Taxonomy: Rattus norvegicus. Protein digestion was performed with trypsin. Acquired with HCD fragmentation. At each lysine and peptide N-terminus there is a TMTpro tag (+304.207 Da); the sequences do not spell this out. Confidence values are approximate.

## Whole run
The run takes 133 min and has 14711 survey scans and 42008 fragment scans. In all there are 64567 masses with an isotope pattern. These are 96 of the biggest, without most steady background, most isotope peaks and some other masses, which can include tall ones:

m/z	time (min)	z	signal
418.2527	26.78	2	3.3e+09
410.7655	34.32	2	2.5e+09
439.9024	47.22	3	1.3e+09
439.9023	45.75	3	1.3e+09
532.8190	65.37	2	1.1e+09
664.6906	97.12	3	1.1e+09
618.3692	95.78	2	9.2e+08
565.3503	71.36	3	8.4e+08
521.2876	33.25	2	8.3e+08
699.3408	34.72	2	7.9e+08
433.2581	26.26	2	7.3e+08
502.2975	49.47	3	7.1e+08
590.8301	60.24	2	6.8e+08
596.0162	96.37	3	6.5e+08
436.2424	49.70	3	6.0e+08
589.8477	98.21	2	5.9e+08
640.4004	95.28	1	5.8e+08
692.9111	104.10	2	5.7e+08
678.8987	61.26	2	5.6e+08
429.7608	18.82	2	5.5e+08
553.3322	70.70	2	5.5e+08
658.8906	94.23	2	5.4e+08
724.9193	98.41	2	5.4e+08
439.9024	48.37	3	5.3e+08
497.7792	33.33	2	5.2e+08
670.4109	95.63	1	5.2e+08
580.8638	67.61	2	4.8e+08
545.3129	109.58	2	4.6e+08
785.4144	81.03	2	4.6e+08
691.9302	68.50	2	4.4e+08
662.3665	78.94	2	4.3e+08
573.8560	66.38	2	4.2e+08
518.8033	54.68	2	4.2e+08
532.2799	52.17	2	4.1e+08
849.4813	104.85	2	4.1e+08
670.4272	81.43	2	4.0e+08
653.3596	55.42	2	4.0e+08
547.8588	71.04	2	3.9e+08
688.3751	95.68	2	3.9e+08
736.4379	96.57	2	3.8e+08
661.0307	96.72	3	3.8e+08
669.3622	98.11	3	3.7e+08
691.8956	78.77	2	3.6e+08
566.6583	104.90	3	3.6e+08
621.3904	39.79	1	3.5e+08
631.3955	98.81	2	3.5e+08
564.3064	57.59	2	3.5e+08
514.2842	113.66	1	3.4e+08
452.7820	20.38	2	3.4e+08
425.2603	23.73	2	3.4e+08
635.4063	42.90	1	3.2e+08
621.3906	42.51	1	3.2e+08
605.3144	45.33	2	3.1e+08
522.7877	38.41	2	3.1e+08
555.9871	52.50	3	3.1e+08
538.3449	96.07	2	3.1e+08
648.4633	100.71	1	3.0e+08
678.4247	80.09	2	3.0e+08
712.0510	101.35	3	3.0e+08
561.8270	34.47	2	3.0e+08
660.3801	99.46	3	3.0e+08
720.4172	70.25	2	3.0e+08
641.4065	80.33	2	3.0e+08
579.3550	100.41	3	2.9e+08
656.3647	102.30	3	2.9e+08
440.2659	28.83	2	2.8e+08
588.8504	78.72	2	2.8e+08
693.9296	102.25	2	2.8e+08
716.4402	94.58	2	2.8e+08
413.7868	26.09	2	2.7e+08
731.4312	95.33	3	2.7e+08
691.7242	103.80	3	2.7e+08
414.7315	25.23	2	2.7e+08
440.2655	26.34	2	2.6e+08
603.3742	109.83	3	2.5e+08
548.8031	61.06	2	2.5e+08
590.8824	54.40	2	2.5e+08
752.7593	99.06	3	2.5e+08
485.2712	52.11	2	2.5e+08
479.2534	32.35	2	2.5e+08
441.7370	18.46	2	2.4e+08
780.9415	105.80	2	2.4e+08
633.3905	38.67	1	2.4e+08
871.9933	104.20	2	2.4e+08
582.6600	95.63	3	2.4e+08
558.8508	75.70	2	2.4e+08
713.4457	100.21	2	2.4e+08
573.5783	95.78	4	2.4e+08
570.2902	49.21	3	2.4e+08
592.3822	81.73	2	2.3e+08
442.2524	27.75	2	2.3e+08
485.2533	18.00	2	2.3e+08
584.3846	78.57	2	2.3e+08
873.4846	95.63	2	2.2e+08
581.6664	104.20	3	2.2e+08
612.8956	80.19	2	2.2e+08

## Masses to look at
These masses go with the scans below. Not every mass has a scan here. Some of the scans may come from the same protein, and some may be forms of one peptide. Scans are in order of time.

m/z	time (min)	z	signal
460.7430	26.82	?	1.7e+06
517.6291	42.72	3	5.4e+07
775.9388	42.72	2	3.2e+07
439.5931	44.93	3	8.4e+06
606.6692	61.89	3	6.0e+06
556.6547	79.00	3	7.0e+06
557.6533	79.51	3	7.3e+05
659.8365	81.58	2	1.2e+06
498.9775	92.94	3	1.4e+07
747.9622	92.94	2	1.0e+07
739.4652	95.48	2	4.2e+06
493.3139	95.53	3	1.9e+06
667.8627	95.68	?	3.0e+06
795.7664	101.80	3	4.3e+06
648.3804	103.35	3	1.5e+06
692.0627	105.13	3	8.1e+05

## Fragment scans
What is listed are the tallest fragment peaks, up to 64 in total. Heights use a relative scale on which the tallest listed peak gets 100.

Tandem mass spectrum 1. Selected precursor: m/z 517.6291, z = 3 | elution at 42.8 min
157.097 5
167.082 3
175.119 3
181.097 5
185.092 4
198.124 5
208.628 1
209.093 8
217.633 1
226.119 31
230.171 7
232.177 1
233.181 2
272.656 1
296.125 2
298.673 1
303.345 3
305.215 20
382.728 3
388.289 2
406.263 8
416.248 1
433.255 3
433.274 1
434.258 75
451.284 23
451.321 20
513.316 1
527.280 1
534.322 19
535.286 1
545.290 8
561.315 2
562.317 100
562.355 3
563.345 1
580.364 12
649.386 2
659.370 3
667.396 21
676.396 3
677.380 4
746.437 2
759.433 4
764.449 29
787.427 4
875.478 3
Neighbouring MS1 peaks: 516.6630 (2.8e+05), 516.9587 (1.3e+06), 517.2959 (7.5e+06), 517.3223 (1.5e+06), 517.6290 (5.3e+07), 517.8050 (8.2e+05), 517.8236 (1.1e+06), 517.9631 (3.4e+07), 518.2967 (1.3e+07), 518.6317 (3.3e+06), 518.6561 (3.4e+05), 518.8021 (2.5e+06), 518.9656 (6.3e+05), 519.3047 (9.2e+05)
Fragment matches: 451.321 is y(1) +K, 580.364 is y(2) +E, 667.396 is y(3) +S, 764.449 is y(4) +P, 382.728 is y(4) 2+, 434.258 is b(1) +E, 562.317 is b(2) +Q, 659.370 is b(3) +P, 787.427 is b(4) +Q, 562.355 is y(2)-H2O, 649.386 is y(3)-H2O, 746.437 is y(4)-H2O, 875.478 is y(5)-NH3, 545.290 is b(2)-NH3, 406.263 is a(1), 534.322 is a(2), 759.433 is a(4), 157.097 is int. PS-CO, 167.082 is int. PS-H2O, 185.092 is int. PS, 198.124 is int. QP-CO, 226.119 is int. QP, 305.215 is intact tag
Candidate sequences:
  EQPQPSEK (confident)

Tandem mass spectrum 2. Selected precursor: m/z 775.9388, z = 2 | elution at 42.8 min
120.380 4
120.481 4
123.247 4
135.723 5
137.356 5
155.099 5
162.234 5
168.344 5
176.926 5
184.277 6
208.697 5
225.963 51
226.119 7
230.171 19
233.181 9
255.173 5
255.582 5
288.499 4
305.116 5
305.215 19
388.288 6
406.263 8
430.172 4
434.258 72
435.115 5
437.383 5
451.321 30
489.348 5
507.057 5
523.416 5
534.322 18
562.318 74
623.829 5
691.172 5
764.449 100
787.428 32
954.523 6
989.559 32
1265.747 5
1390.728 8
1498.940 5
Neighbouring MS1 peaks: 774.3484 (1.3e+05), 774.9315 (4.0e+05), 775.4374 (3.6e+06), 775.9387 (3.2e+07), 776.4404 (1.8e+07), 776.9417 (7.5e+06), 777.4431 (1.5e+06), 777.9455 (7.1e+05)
Same neutral mass as scan 1, at another charge and at about the same time. Recurring here: scan 1's b(1), b(2), b(4), y(1) and y(4).
Fragment matches: 451.321 is y(1) +K, 764.449 is y(4) +PSE, 989.559 is y(6) +PQ, 434.258 is b(1) +E, 562.318 is b(2) +Q, 787.428 is b(4) +PQ, 406.263 is a(1), 534.322 is a(2), 226.119 is int. QP, 305.215 is intact tag
Candidate sequences:
  EQPQPSEK (fairly confident)

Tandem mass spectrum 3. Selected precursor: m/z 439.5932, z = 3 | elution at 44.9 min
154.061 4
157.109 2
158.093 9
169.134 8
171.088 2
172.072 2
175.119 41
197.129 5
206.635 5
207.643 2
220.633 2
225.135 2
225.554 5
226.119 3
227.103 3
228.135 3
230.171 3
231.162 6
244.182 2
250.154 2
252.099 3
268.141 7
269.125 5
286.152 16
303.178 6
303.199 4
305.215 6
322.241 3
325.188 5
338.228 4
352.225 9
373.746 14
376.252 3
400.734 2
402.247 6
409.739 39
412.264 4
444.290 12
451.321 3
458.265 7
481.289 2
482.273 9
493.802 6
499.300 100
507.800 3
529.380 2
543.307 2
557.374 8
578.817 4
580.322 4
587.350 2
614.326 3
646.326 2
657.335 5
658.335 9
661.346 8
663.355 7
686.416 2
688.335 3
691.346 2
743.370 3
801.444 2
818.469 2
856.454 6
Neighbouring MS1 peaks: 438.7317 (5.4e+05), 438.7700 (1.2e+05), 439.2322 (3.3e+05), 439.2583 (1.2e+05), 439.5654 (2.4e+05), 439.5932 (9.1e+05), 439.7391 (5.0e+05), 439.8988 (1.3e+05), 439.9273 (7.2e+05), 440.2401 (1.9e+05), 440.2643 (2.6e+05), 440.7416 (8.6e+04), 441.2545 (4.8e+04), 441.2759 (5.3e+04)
Fragment matches: 175.119 is y(1) +R, 303.178 is y(2) +Q, 402.247 is y(3) +V, 499.300 is y(4) +P, 250.154 is y(4) 2+, 614.326 is y(5) +D, 743.370 is y(6) +E, 856.454 is y(7) +L, 231.162 is b(1) 2+ +R, 352.225 is b(3) 2+ +LE, 818.469 is b(4) +D, 409.739 is b(4) 2+, 458.265 is b(5) 2+ +P, 507.800 is b(6) 2+ +V, 157.109 is y(1)-H2O, 158.093 is y(1)-NH3, 286.152 is y(2)-NH3, 481.289 is y(4)-H2O, 482.273 is y(4)-NH3, 557.374 is b(2)-NH3, 686.416 is b(3)-NH3, 801.444 is b(4)-NH3, 400.734 is b(4)-H2O 2+, 169.134 is int. PV-CO, 197.129 is int. PV, 228.135 is int. VQ, 325.188 is int. PVQ, 305.215 is intact tag
Candidate sequences:
  RLEDPVQR (confident)

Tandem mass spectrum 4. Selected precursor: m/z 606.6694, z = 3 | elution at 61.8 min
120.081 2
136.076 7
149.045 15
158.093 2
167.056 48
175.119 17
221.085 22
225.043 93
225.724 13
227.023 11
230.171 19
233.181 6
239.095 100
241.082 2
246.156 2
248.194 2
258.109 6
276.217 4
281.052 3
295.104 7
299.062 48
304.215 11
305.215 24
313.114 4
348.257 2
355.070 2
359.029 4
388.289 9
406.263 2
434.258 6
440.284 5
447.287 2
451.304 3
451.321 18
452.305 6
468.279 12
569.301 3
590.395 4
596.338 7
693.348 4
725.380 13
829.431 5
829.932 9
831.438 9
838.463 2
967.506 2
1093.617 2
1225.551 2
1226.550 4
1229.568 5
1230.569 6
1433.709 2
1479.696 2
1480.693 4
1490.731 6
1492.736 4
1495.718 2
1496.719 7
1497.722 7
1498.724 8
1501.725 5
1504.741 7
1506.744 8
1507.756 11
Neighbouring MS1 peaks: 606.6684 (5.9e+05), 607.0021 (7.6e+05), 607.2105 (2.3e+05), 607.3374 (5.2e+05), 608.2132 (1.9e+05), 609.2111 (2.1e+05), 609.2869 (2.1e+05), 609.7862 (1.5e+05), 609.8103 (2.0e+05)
Fragment matches: 451.321 is y(1) +K, 304.215 is y(2) 2+ +R, 1093.617 is y(6), 468.279 is b(1) +Y, 596.338 is b(2) +Q, 725.380 is b(3) +E, 838.463 is b(4) +I, 967.506 is b(5) +E, 590.395 is y(2)-NH3, 440.284 is a(1), 136.076 is imm(Y), 305.215 is intact tag
Candidate sequences:
  YQEIEEDRK (fairly confident)

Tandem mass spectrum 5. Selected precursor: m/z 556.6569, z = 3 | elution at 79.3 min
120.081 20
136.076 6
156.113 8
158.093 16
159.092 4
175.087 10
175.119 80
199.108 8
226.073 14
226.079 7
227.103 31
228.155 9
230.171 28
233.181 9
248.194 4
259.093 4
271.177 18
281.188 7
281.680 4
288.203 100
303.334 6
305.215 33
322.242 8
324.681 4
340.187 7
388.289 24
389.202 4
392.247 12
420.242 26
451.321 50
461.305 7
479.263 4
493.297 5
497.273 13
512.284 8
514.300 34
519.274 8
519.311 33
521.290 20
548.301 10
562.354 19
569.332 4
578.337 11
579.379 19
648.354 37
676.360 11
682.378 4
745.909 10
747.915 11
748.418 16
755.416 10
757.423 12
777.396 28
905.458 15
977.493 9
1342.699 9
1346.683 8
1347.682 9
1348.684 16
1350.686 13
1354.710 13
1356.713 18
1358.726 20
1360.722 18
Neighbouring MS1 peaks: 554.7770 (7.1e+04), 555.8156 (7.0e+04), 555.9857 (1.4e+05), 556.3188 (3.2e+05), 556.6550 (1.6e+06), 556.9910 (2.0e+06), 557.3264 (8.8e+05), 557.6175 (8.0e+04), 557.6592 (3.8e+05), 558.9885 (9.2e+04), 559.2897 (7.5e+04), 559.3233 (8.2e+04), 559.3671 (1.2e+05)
Fragment matches: 451.321 is y(1) +K, 579.379 is y(2) +Q, 420.242 is b(1) +D, 519.311 is b(2) +V, 648.354 is b(3) +E, 777.396 is b(4) +E, 905.458 is b(6) +AG, 562.354 is y(2)-NH3, 281.680 is y(2)-NH3 2+, 392.247 is a(1), 305.215 is intact tag
Candidate sequences:
  DVEEAGALQK (confident)

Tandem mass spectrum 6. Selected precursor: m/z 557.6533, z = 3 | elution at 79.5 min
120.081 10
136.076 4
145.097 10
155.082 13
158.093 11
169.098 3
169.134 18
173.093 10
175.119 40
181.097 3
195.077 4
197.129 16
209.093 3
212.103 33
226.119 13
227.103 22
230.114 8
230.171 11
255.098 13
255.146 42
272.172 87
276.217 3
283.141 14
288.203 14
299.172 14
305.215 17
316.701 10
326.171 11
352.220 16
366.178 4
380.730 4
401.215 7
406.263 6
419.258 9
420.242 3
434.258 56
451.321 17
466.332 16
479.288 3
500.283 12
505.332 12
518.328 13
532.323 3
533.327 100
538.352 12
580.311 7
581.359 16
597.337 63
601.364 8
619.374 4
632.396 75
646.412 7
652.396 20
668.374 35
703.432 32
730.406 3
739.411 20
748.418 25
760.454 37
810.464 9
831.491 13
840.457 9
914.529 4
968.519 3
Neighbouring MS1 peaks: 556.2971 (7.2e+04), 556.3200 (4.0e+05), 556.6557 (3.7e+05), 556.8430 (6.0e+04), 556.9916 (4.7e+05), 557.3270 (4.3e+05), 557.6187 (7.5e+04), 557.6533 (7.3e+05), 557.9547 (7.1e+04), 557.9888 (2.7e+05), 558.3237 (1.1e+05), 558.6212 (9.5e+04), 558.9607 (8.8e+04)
Fragment matches: 175.119 is y(1) +R, 272.172 is y(2) +P, 401.215 is y(3) +E, 500.283 is y(4) +V, 597.337 is y(5) +P, 299.172 is y(5) 2+, 668.374 is y(6) +A, 739.411 is y(7) +A, 840.457 is y(8) +T, 968.519 is y(10) +GA, 434.258 is b(1) +E, 533.327 is b(2) +V, 632.396 is b(3) +V, 703.432 is b(4) +A, 760.454 is b(5) +G, 831.491 is b(6) +A, 158.093 is y(1)-NH3, 255.146 is y(2)-NH3, 580.311 is y(5)-NH3, 914.529 is b(7)-H2O, 406.263 is a(1), 505.332 is a(2), 145.097 is int. AT-CO, 155.082 is int. AT-H2O, 169.098 is int. AP, 169.134 is int. PV-CO, 173.093 is int. AT, 197.129 is int. PV, 209.093 is int. EP-H2O, 212.103 is int. GAT-H2O, 227.103 is int. EP, 230.114 is int. GAT, 326.171 is int. PVE, 305.215 is intact tag
Candidate sequences:
  EVVAGATAAPVEPR (confident)

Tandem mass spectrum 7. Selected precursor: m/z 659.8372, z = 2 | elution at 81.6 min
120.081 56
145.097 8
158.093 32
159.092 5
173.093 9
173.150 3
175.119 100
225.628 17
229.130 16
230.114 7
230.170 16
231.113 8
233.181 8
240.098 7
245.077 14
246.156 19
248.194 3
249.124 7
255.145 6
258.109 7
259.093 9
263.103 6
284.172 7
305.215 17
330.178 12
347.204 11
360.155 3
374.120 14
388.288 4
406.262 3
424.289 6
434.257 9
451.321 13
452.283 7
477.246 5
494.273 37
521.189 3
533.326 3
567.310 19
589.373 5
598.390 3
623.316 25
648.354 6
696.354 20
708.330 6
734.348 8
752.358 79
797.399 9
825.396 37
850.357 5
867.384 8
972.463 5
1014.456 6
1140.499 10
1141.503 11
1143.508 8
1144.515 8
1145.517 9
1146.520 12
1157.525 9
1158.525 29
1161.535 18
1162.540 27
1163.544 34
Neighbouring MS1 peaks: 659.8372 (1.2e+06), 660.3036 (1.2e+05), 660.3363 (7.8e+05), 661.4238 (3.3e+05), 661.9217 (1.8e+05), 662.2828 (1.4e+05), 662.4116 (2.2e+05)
Fragment matches: 175.119 is y(1) +R, 246.156 is y(2) +A, 347.204 is y(3) +T, 494.273 is y(4) +F, 623.316 is y(5) +E, 752.358 is y(6) +E, 867.384 is y(7) +D, 452.283 is b(1) +F, 567.310 is b(2) +D, 696.354 is b(3) +E, 825.396 is b(4) +E, 972.463 is b(5) +F, 158.093 is y(1)-NH3, 229.130 is y(2)-NH3, 330.178 is y(3)-NH3, 477.246 is y(4)-NH3, 734.348 is y(6)-H2O, 850.357 is y(7)-NH3, 424.289 is a(1), 797.399 is a(4), 145.097 is int. TA-CO, 173.093 is int. TA, 231.113 is int. FT-H2O, 245.077 is int. DE, 249.124 is int. FT, 259.093 is int. EE, 374.120 is int. DEE, 521.189 is int. DEEF, 120.081 is imm(F), 305.215 is intact tag
Candidate sequences:
  FDEEFTAR (confident)

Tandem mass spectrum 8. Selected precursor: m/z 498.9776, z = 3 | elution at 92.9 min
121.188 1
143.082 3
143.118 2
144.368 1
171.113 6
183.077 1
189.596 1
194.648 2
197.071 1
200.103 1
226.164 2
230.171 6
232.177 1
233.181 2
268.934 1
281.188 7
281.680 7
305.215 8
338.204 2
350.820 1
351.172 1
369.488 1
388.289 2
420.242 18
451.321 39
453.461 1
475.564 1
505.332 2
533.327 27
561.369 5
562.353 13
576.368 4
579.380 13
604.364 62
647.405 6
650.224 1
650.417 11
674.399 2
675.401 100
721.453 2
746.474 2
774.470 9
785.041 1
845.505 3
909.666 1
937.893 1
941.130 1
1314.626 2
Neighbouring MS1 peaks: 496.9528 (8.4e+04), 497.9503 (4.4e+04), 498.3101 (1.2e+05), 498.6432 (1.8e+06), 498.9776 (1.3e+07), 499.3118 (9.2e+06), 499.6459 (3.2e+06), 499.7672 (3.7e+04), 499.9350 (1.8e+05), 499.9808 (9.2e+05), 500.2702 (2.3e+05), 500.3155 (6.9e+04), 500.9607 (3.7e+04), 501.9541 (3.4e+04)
Fragment matches: 451.321 is y(1) +K, 226.164 is y(1) 2+, 579.380 is y(2) +Q, 650.417 is y(3) +A, 721.453 is y(4) +A, 420.242 is b(1) +D, 533.327 is b(2) +L, 604.364 is b(3) +A, 675.401 is b(4) +A, 774.470 is b(5) +V, 845.505 is b(6) +A, 561.369 is y(2)-H2O, 562.353 is y(2)-NH3, 281.680 is y(2)-NH3 2+, 505.332 is a(2), 576.368 is a(3), 647.405 is a(4), 746.474 is a(5), 143.082 is int. AA, 143.118 is int. AV-CO, 171.113 is int. AV, 200.103 is int. AQ, 305.215 is intact tag
Candidate sequences:
  DLAAVAAQK (confident)

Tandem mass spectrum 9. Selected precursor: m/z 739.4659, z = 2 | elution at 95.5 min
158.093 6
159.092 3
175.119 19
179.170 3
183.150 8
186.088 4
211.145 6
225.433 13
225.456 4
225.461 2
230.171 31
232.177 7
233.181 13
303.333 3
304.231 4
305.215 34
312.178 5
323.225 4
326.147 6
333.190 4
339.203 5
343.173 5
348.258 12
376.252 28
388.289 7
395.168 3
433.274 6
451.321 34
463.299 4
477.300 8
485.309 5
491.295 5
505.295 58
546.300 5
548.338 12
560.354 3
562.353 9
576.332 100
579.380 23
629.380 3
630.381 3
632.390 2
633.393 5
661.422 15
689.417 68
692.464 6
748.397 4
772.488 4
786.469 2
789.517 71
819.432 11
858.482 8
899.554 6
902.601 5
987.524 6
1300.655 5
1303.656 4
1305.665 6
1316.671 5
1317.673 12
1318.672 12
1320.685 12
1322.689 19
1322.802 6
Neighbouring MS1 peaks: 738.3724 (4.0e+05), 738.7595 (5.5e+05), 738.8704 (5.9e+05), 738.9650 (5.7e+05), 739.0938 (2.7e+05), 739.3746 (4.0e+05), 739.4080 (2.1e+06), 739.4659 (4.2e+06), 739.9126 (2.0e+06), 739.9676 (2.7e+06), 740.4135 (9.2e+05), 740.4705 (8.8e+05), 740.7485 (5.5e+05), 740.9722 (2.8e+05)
Fragment matches: 451.321 is y(1) +K, 579.380 is y(2) +Q, 692.464 is y(3) +L, 789.517 is y(4) +P, 902.601 is y(5) +L, 376.252 is b(1) +A, 505.295 is b(2) +E, 576.332 is b(3) +A, 689.417 is b(4) +L, 786.469 is b(5) +P, 899.554 is b(6) +L, 562.353 is y(2)-NH3, 772.488 is y(4)-NH3, 348.258 is a(1), 477.300 is a(2), 548.338 is a(3), 661.422 is a(4), 183.150 is int. LP-CO, 211.145 is int. LP, 339.203 is int. PLQ, 305.215 is intact tag
Candidate sequences:
  AEALPLQK (confident)

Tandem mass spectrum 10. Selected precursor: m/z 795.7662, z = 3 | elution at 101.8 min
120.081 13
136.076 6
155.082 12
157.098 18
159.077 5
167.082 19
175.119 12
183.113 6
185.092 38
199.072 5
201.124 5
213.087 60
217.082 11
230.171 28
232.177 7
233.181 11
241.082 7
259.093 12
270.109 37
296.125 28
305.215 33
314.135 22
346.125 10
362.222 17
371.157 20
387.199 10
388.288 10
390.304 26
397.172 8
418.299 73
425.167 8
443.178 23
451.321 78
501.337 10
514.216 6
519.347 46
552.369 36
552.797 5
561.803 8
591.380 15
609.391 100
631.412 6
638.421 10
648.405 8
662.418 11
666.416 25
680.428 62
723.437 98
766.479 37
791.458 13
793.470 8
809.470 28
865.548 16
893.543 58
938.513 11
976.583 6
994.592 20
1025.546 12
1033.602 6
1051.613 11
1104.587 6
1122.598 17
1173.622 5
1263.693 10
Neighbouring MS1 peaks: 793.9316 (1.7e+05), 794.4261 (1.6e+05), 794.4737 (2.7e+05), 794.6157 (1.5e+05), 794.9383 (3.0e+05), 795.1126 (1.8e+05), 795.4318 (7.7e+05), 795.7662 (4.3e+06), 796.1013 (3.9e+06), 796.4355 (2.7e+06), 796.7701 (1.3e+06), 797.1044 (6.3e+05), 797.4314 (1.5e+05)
Fragment matches: 451.321 is y(1) +K, 552.369 is y(2) +T, 609.391 is y(3) +G, 680.428 is y(4) +A, 809.470 is y(5) +E, 938.513 is y(6) +E, 1025.546 is y(7) +S, 1122.598 is y(8) +P, 561.803 is y(8) 2+, 418.299 is b(1) +L, 519.347 is b(2) +T, 666.416 is b(3) +F, 723.437 is b(4) +G, 893.543 is b(6) +AV, 994.592 is b(7) +T, 1051.613 is b(8) +G, 1263.693 is b(10) +PD, 591.380 is y(3)-H2O, 662.418 is y(4)-H2O, 791.458 is y(5)-H2O, 1104.587 is y(8)-H2O, 552.797 is y(8)-H2O 2+, 501.337 is b(2)-H2O, 648.405 is b(3)-H2O, 976.583 is b(7)-H2O, 1033.602 is b(8)-H2O, 390.304 is a(1), 638.421 is a(3), 865.548 is a(6), 155.082 is int. GP, 157.098 is int. PS-CO, 159.077 is int. TG, 167.082 is int. PS-H2O, 183.113 is int. VT-H2O, 185.092 is int. PS, 199.072 is int. SE-H2O, 201.124 is int. VT, 213.087 is int. PD, 217.082 is int. SE, 241.082 is int. EE-H2O, 259.093 is int. EE, 270.109 is int. GPD, 296.125 is int. PSE-H2O, 314.135 is int. PSE, 346.125 is int. SEE, 371.157 is int. TGPD, 397.172 is int. PDPS, 443.178 is int. PSEE, 514.216 is int. PSEEA, 120.081 is imm(F), 305.215 is intact tag
Candidate sequences:
  LTFGAVTGPDPSEEAGTK (confident)

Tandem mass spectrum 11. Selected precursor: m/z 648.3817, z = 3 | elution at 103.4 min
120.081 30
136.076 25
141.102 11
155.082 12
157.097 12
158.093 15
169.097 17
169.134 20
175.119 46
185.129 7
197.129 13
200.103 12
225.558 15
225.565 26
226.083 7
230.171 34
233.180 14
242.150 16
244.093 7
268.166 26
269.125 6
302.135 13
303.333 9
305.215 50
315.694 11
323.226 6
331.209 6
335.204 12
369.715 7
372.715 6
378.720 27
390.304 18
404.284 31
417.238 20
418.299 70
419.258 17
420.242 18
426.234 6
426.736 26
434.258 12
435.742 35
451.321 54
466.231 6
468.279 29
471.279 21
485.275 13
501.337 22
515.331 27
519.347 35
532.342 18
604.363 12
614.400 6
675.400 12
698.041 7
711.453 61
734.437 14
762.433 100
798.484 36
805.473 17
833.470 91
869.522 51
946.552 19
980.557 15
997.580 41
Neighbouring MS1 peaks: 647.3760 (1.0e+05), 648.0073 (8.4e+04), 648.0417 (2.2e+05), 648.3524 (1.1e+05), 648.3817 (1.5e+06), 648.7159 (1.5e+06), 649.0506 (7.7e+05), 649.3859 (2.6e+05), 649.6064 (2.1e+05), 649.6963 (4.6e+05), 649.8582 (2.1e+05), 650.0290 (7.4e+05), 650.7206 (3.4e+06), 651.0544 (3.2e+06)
Fragment matches: 175.119 is y(1) +R, 331.209 is y(3) +GV, 515.331 is y(5) +AL, 614.400 is y(6) +V, 711.453 is y(7) +P, 798.484 is y(8) +S, 869.522 is y(9) +A, 997.580 is y(10) +Q, 418.299 is b(1) +L, 519.347 is b(2) +T, 762.433 is b(4) +EN, 833.470 is b(5) +A, 946.552 is b(6) +L, 158.093 is y(1)-NH3, 980.557 is y(10)-NH3, 501.337 is b(2)-H2O, 390.304 is a(1), 734.437 is a(4), 805.473 is a(5), 157.097 is int. GV, 169.134 is int. PV-CO, 185.129 is int. AL, 197.129 is int. PV, 200.103 is int. QA, 226.083 is int. EN-H2O, 242.150 is int. LQ, 244.093 is int. EN, 268.166 is int. PVA, 305.215 is intact tag
Candidate sequences:
  LTENALQASPVALGVR (confident)

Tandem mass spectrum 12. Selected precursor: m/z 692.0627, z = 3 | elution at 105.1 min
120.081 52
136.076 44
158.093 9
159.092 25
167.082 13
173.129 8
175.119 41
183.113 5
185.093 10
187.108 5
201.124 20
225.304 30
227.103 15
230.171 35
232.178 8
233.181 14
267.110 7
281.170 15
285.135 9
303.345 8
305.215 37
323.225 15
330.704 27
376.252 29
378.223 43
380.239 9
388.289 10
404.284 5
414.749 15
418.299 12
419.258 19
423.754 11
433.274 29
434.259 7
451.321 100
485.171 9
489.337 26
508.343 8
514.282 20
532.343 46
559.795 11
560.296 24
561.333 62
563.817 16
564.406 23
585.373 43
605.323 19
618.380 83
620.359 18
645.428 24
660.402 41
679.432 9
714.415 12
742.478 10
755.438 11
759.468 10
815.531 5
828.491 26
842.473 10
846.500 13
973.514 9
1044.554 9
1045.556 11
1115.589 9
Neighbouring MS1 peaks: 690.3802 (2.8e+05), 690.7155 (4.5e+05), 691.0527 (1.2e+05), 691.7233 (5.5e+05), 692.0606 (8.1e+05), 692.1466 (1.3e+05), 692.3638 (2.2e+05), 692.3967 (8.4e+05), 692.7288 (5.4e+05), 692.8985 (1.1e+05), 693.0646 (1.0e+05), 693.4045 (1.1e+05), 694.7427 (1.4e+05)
Fragment matches: 175.119 is y(1) +R, 585.373 is y(5), 714.415 is y(6) +E, 842.473 is y(7) +Q, 973.514 is y(8) +M, 1044.554 is y(9) +A, 1115.589 is y(10) +A, 433.274 is b(1) +Q, 561.333 is b(2) +Q, 660.402 is b(3) +V, 759.468 is b(4) +V, 846.500 is b(5) +S, 158.093 is y(1)-NH3, 828.491 is b(5)-H2O, 305.215 is intact tag, 1045.556 is y(9) M+1
Candidate sequences:
  QQVVSLAAMQEPSLLR (confident)

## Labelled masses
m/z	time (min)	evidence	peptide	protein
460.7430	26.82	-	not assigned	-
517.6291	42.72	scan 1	EQPQPSEK	Gprin1
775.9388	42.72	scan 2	EQPQPSEK	Gprin1
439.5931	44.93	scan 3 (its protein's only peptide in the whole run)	RLEDPVQR	Etl4 (rests on one peptide)
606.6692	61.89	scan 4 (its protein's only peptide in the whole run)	YQEIEEDRK	RCG53571, isoform CRA_a (A6J8A4) (rests on one peptide)
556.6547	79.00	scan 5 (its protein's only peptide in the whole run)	DVEEAGALQK	Chm (rests on one peptide)
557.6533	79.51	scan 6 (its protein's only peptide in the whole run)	EVVAGATAAPVEPR	Nuak1 (rests on one peptide)
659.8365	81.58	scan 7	FDEEFTAR	Diaph2
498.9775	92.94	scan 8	DLAAVAAQK	Gprin1
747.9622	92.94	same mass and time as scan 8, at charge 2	DLAAVAAQK	Gprin1
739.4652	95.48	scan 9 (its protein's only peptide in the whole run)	AEALPLQK	Itga6 (rests on one peptide)
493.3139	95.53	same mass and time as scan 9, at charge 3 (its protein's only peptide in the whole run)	AEALPLQK	Itga6 (rests on one peptide)
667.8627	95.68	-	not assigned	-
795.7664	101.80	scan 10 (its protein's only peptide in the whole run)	LTFGAVTGPDPSEEAGTK	Tgm2 (rests on one peptide)
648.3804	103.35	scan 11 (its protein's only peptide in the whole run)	LTENALQASPVALGVR	Ahsa2 (rests on one peptide)
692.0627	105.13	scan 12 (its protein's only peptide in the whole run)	QQVVSLAAMQEPSLLR	Usp20 (rests on one peptide)

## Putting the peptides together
- Scans 1, 2 and 8: 2 peptides of G protein-regulated inducer of neurite outgrowth 1 (Gprin1, A0A8I6AJM0). These scans cover residues 570-577 and 666-674 of its 914 residues.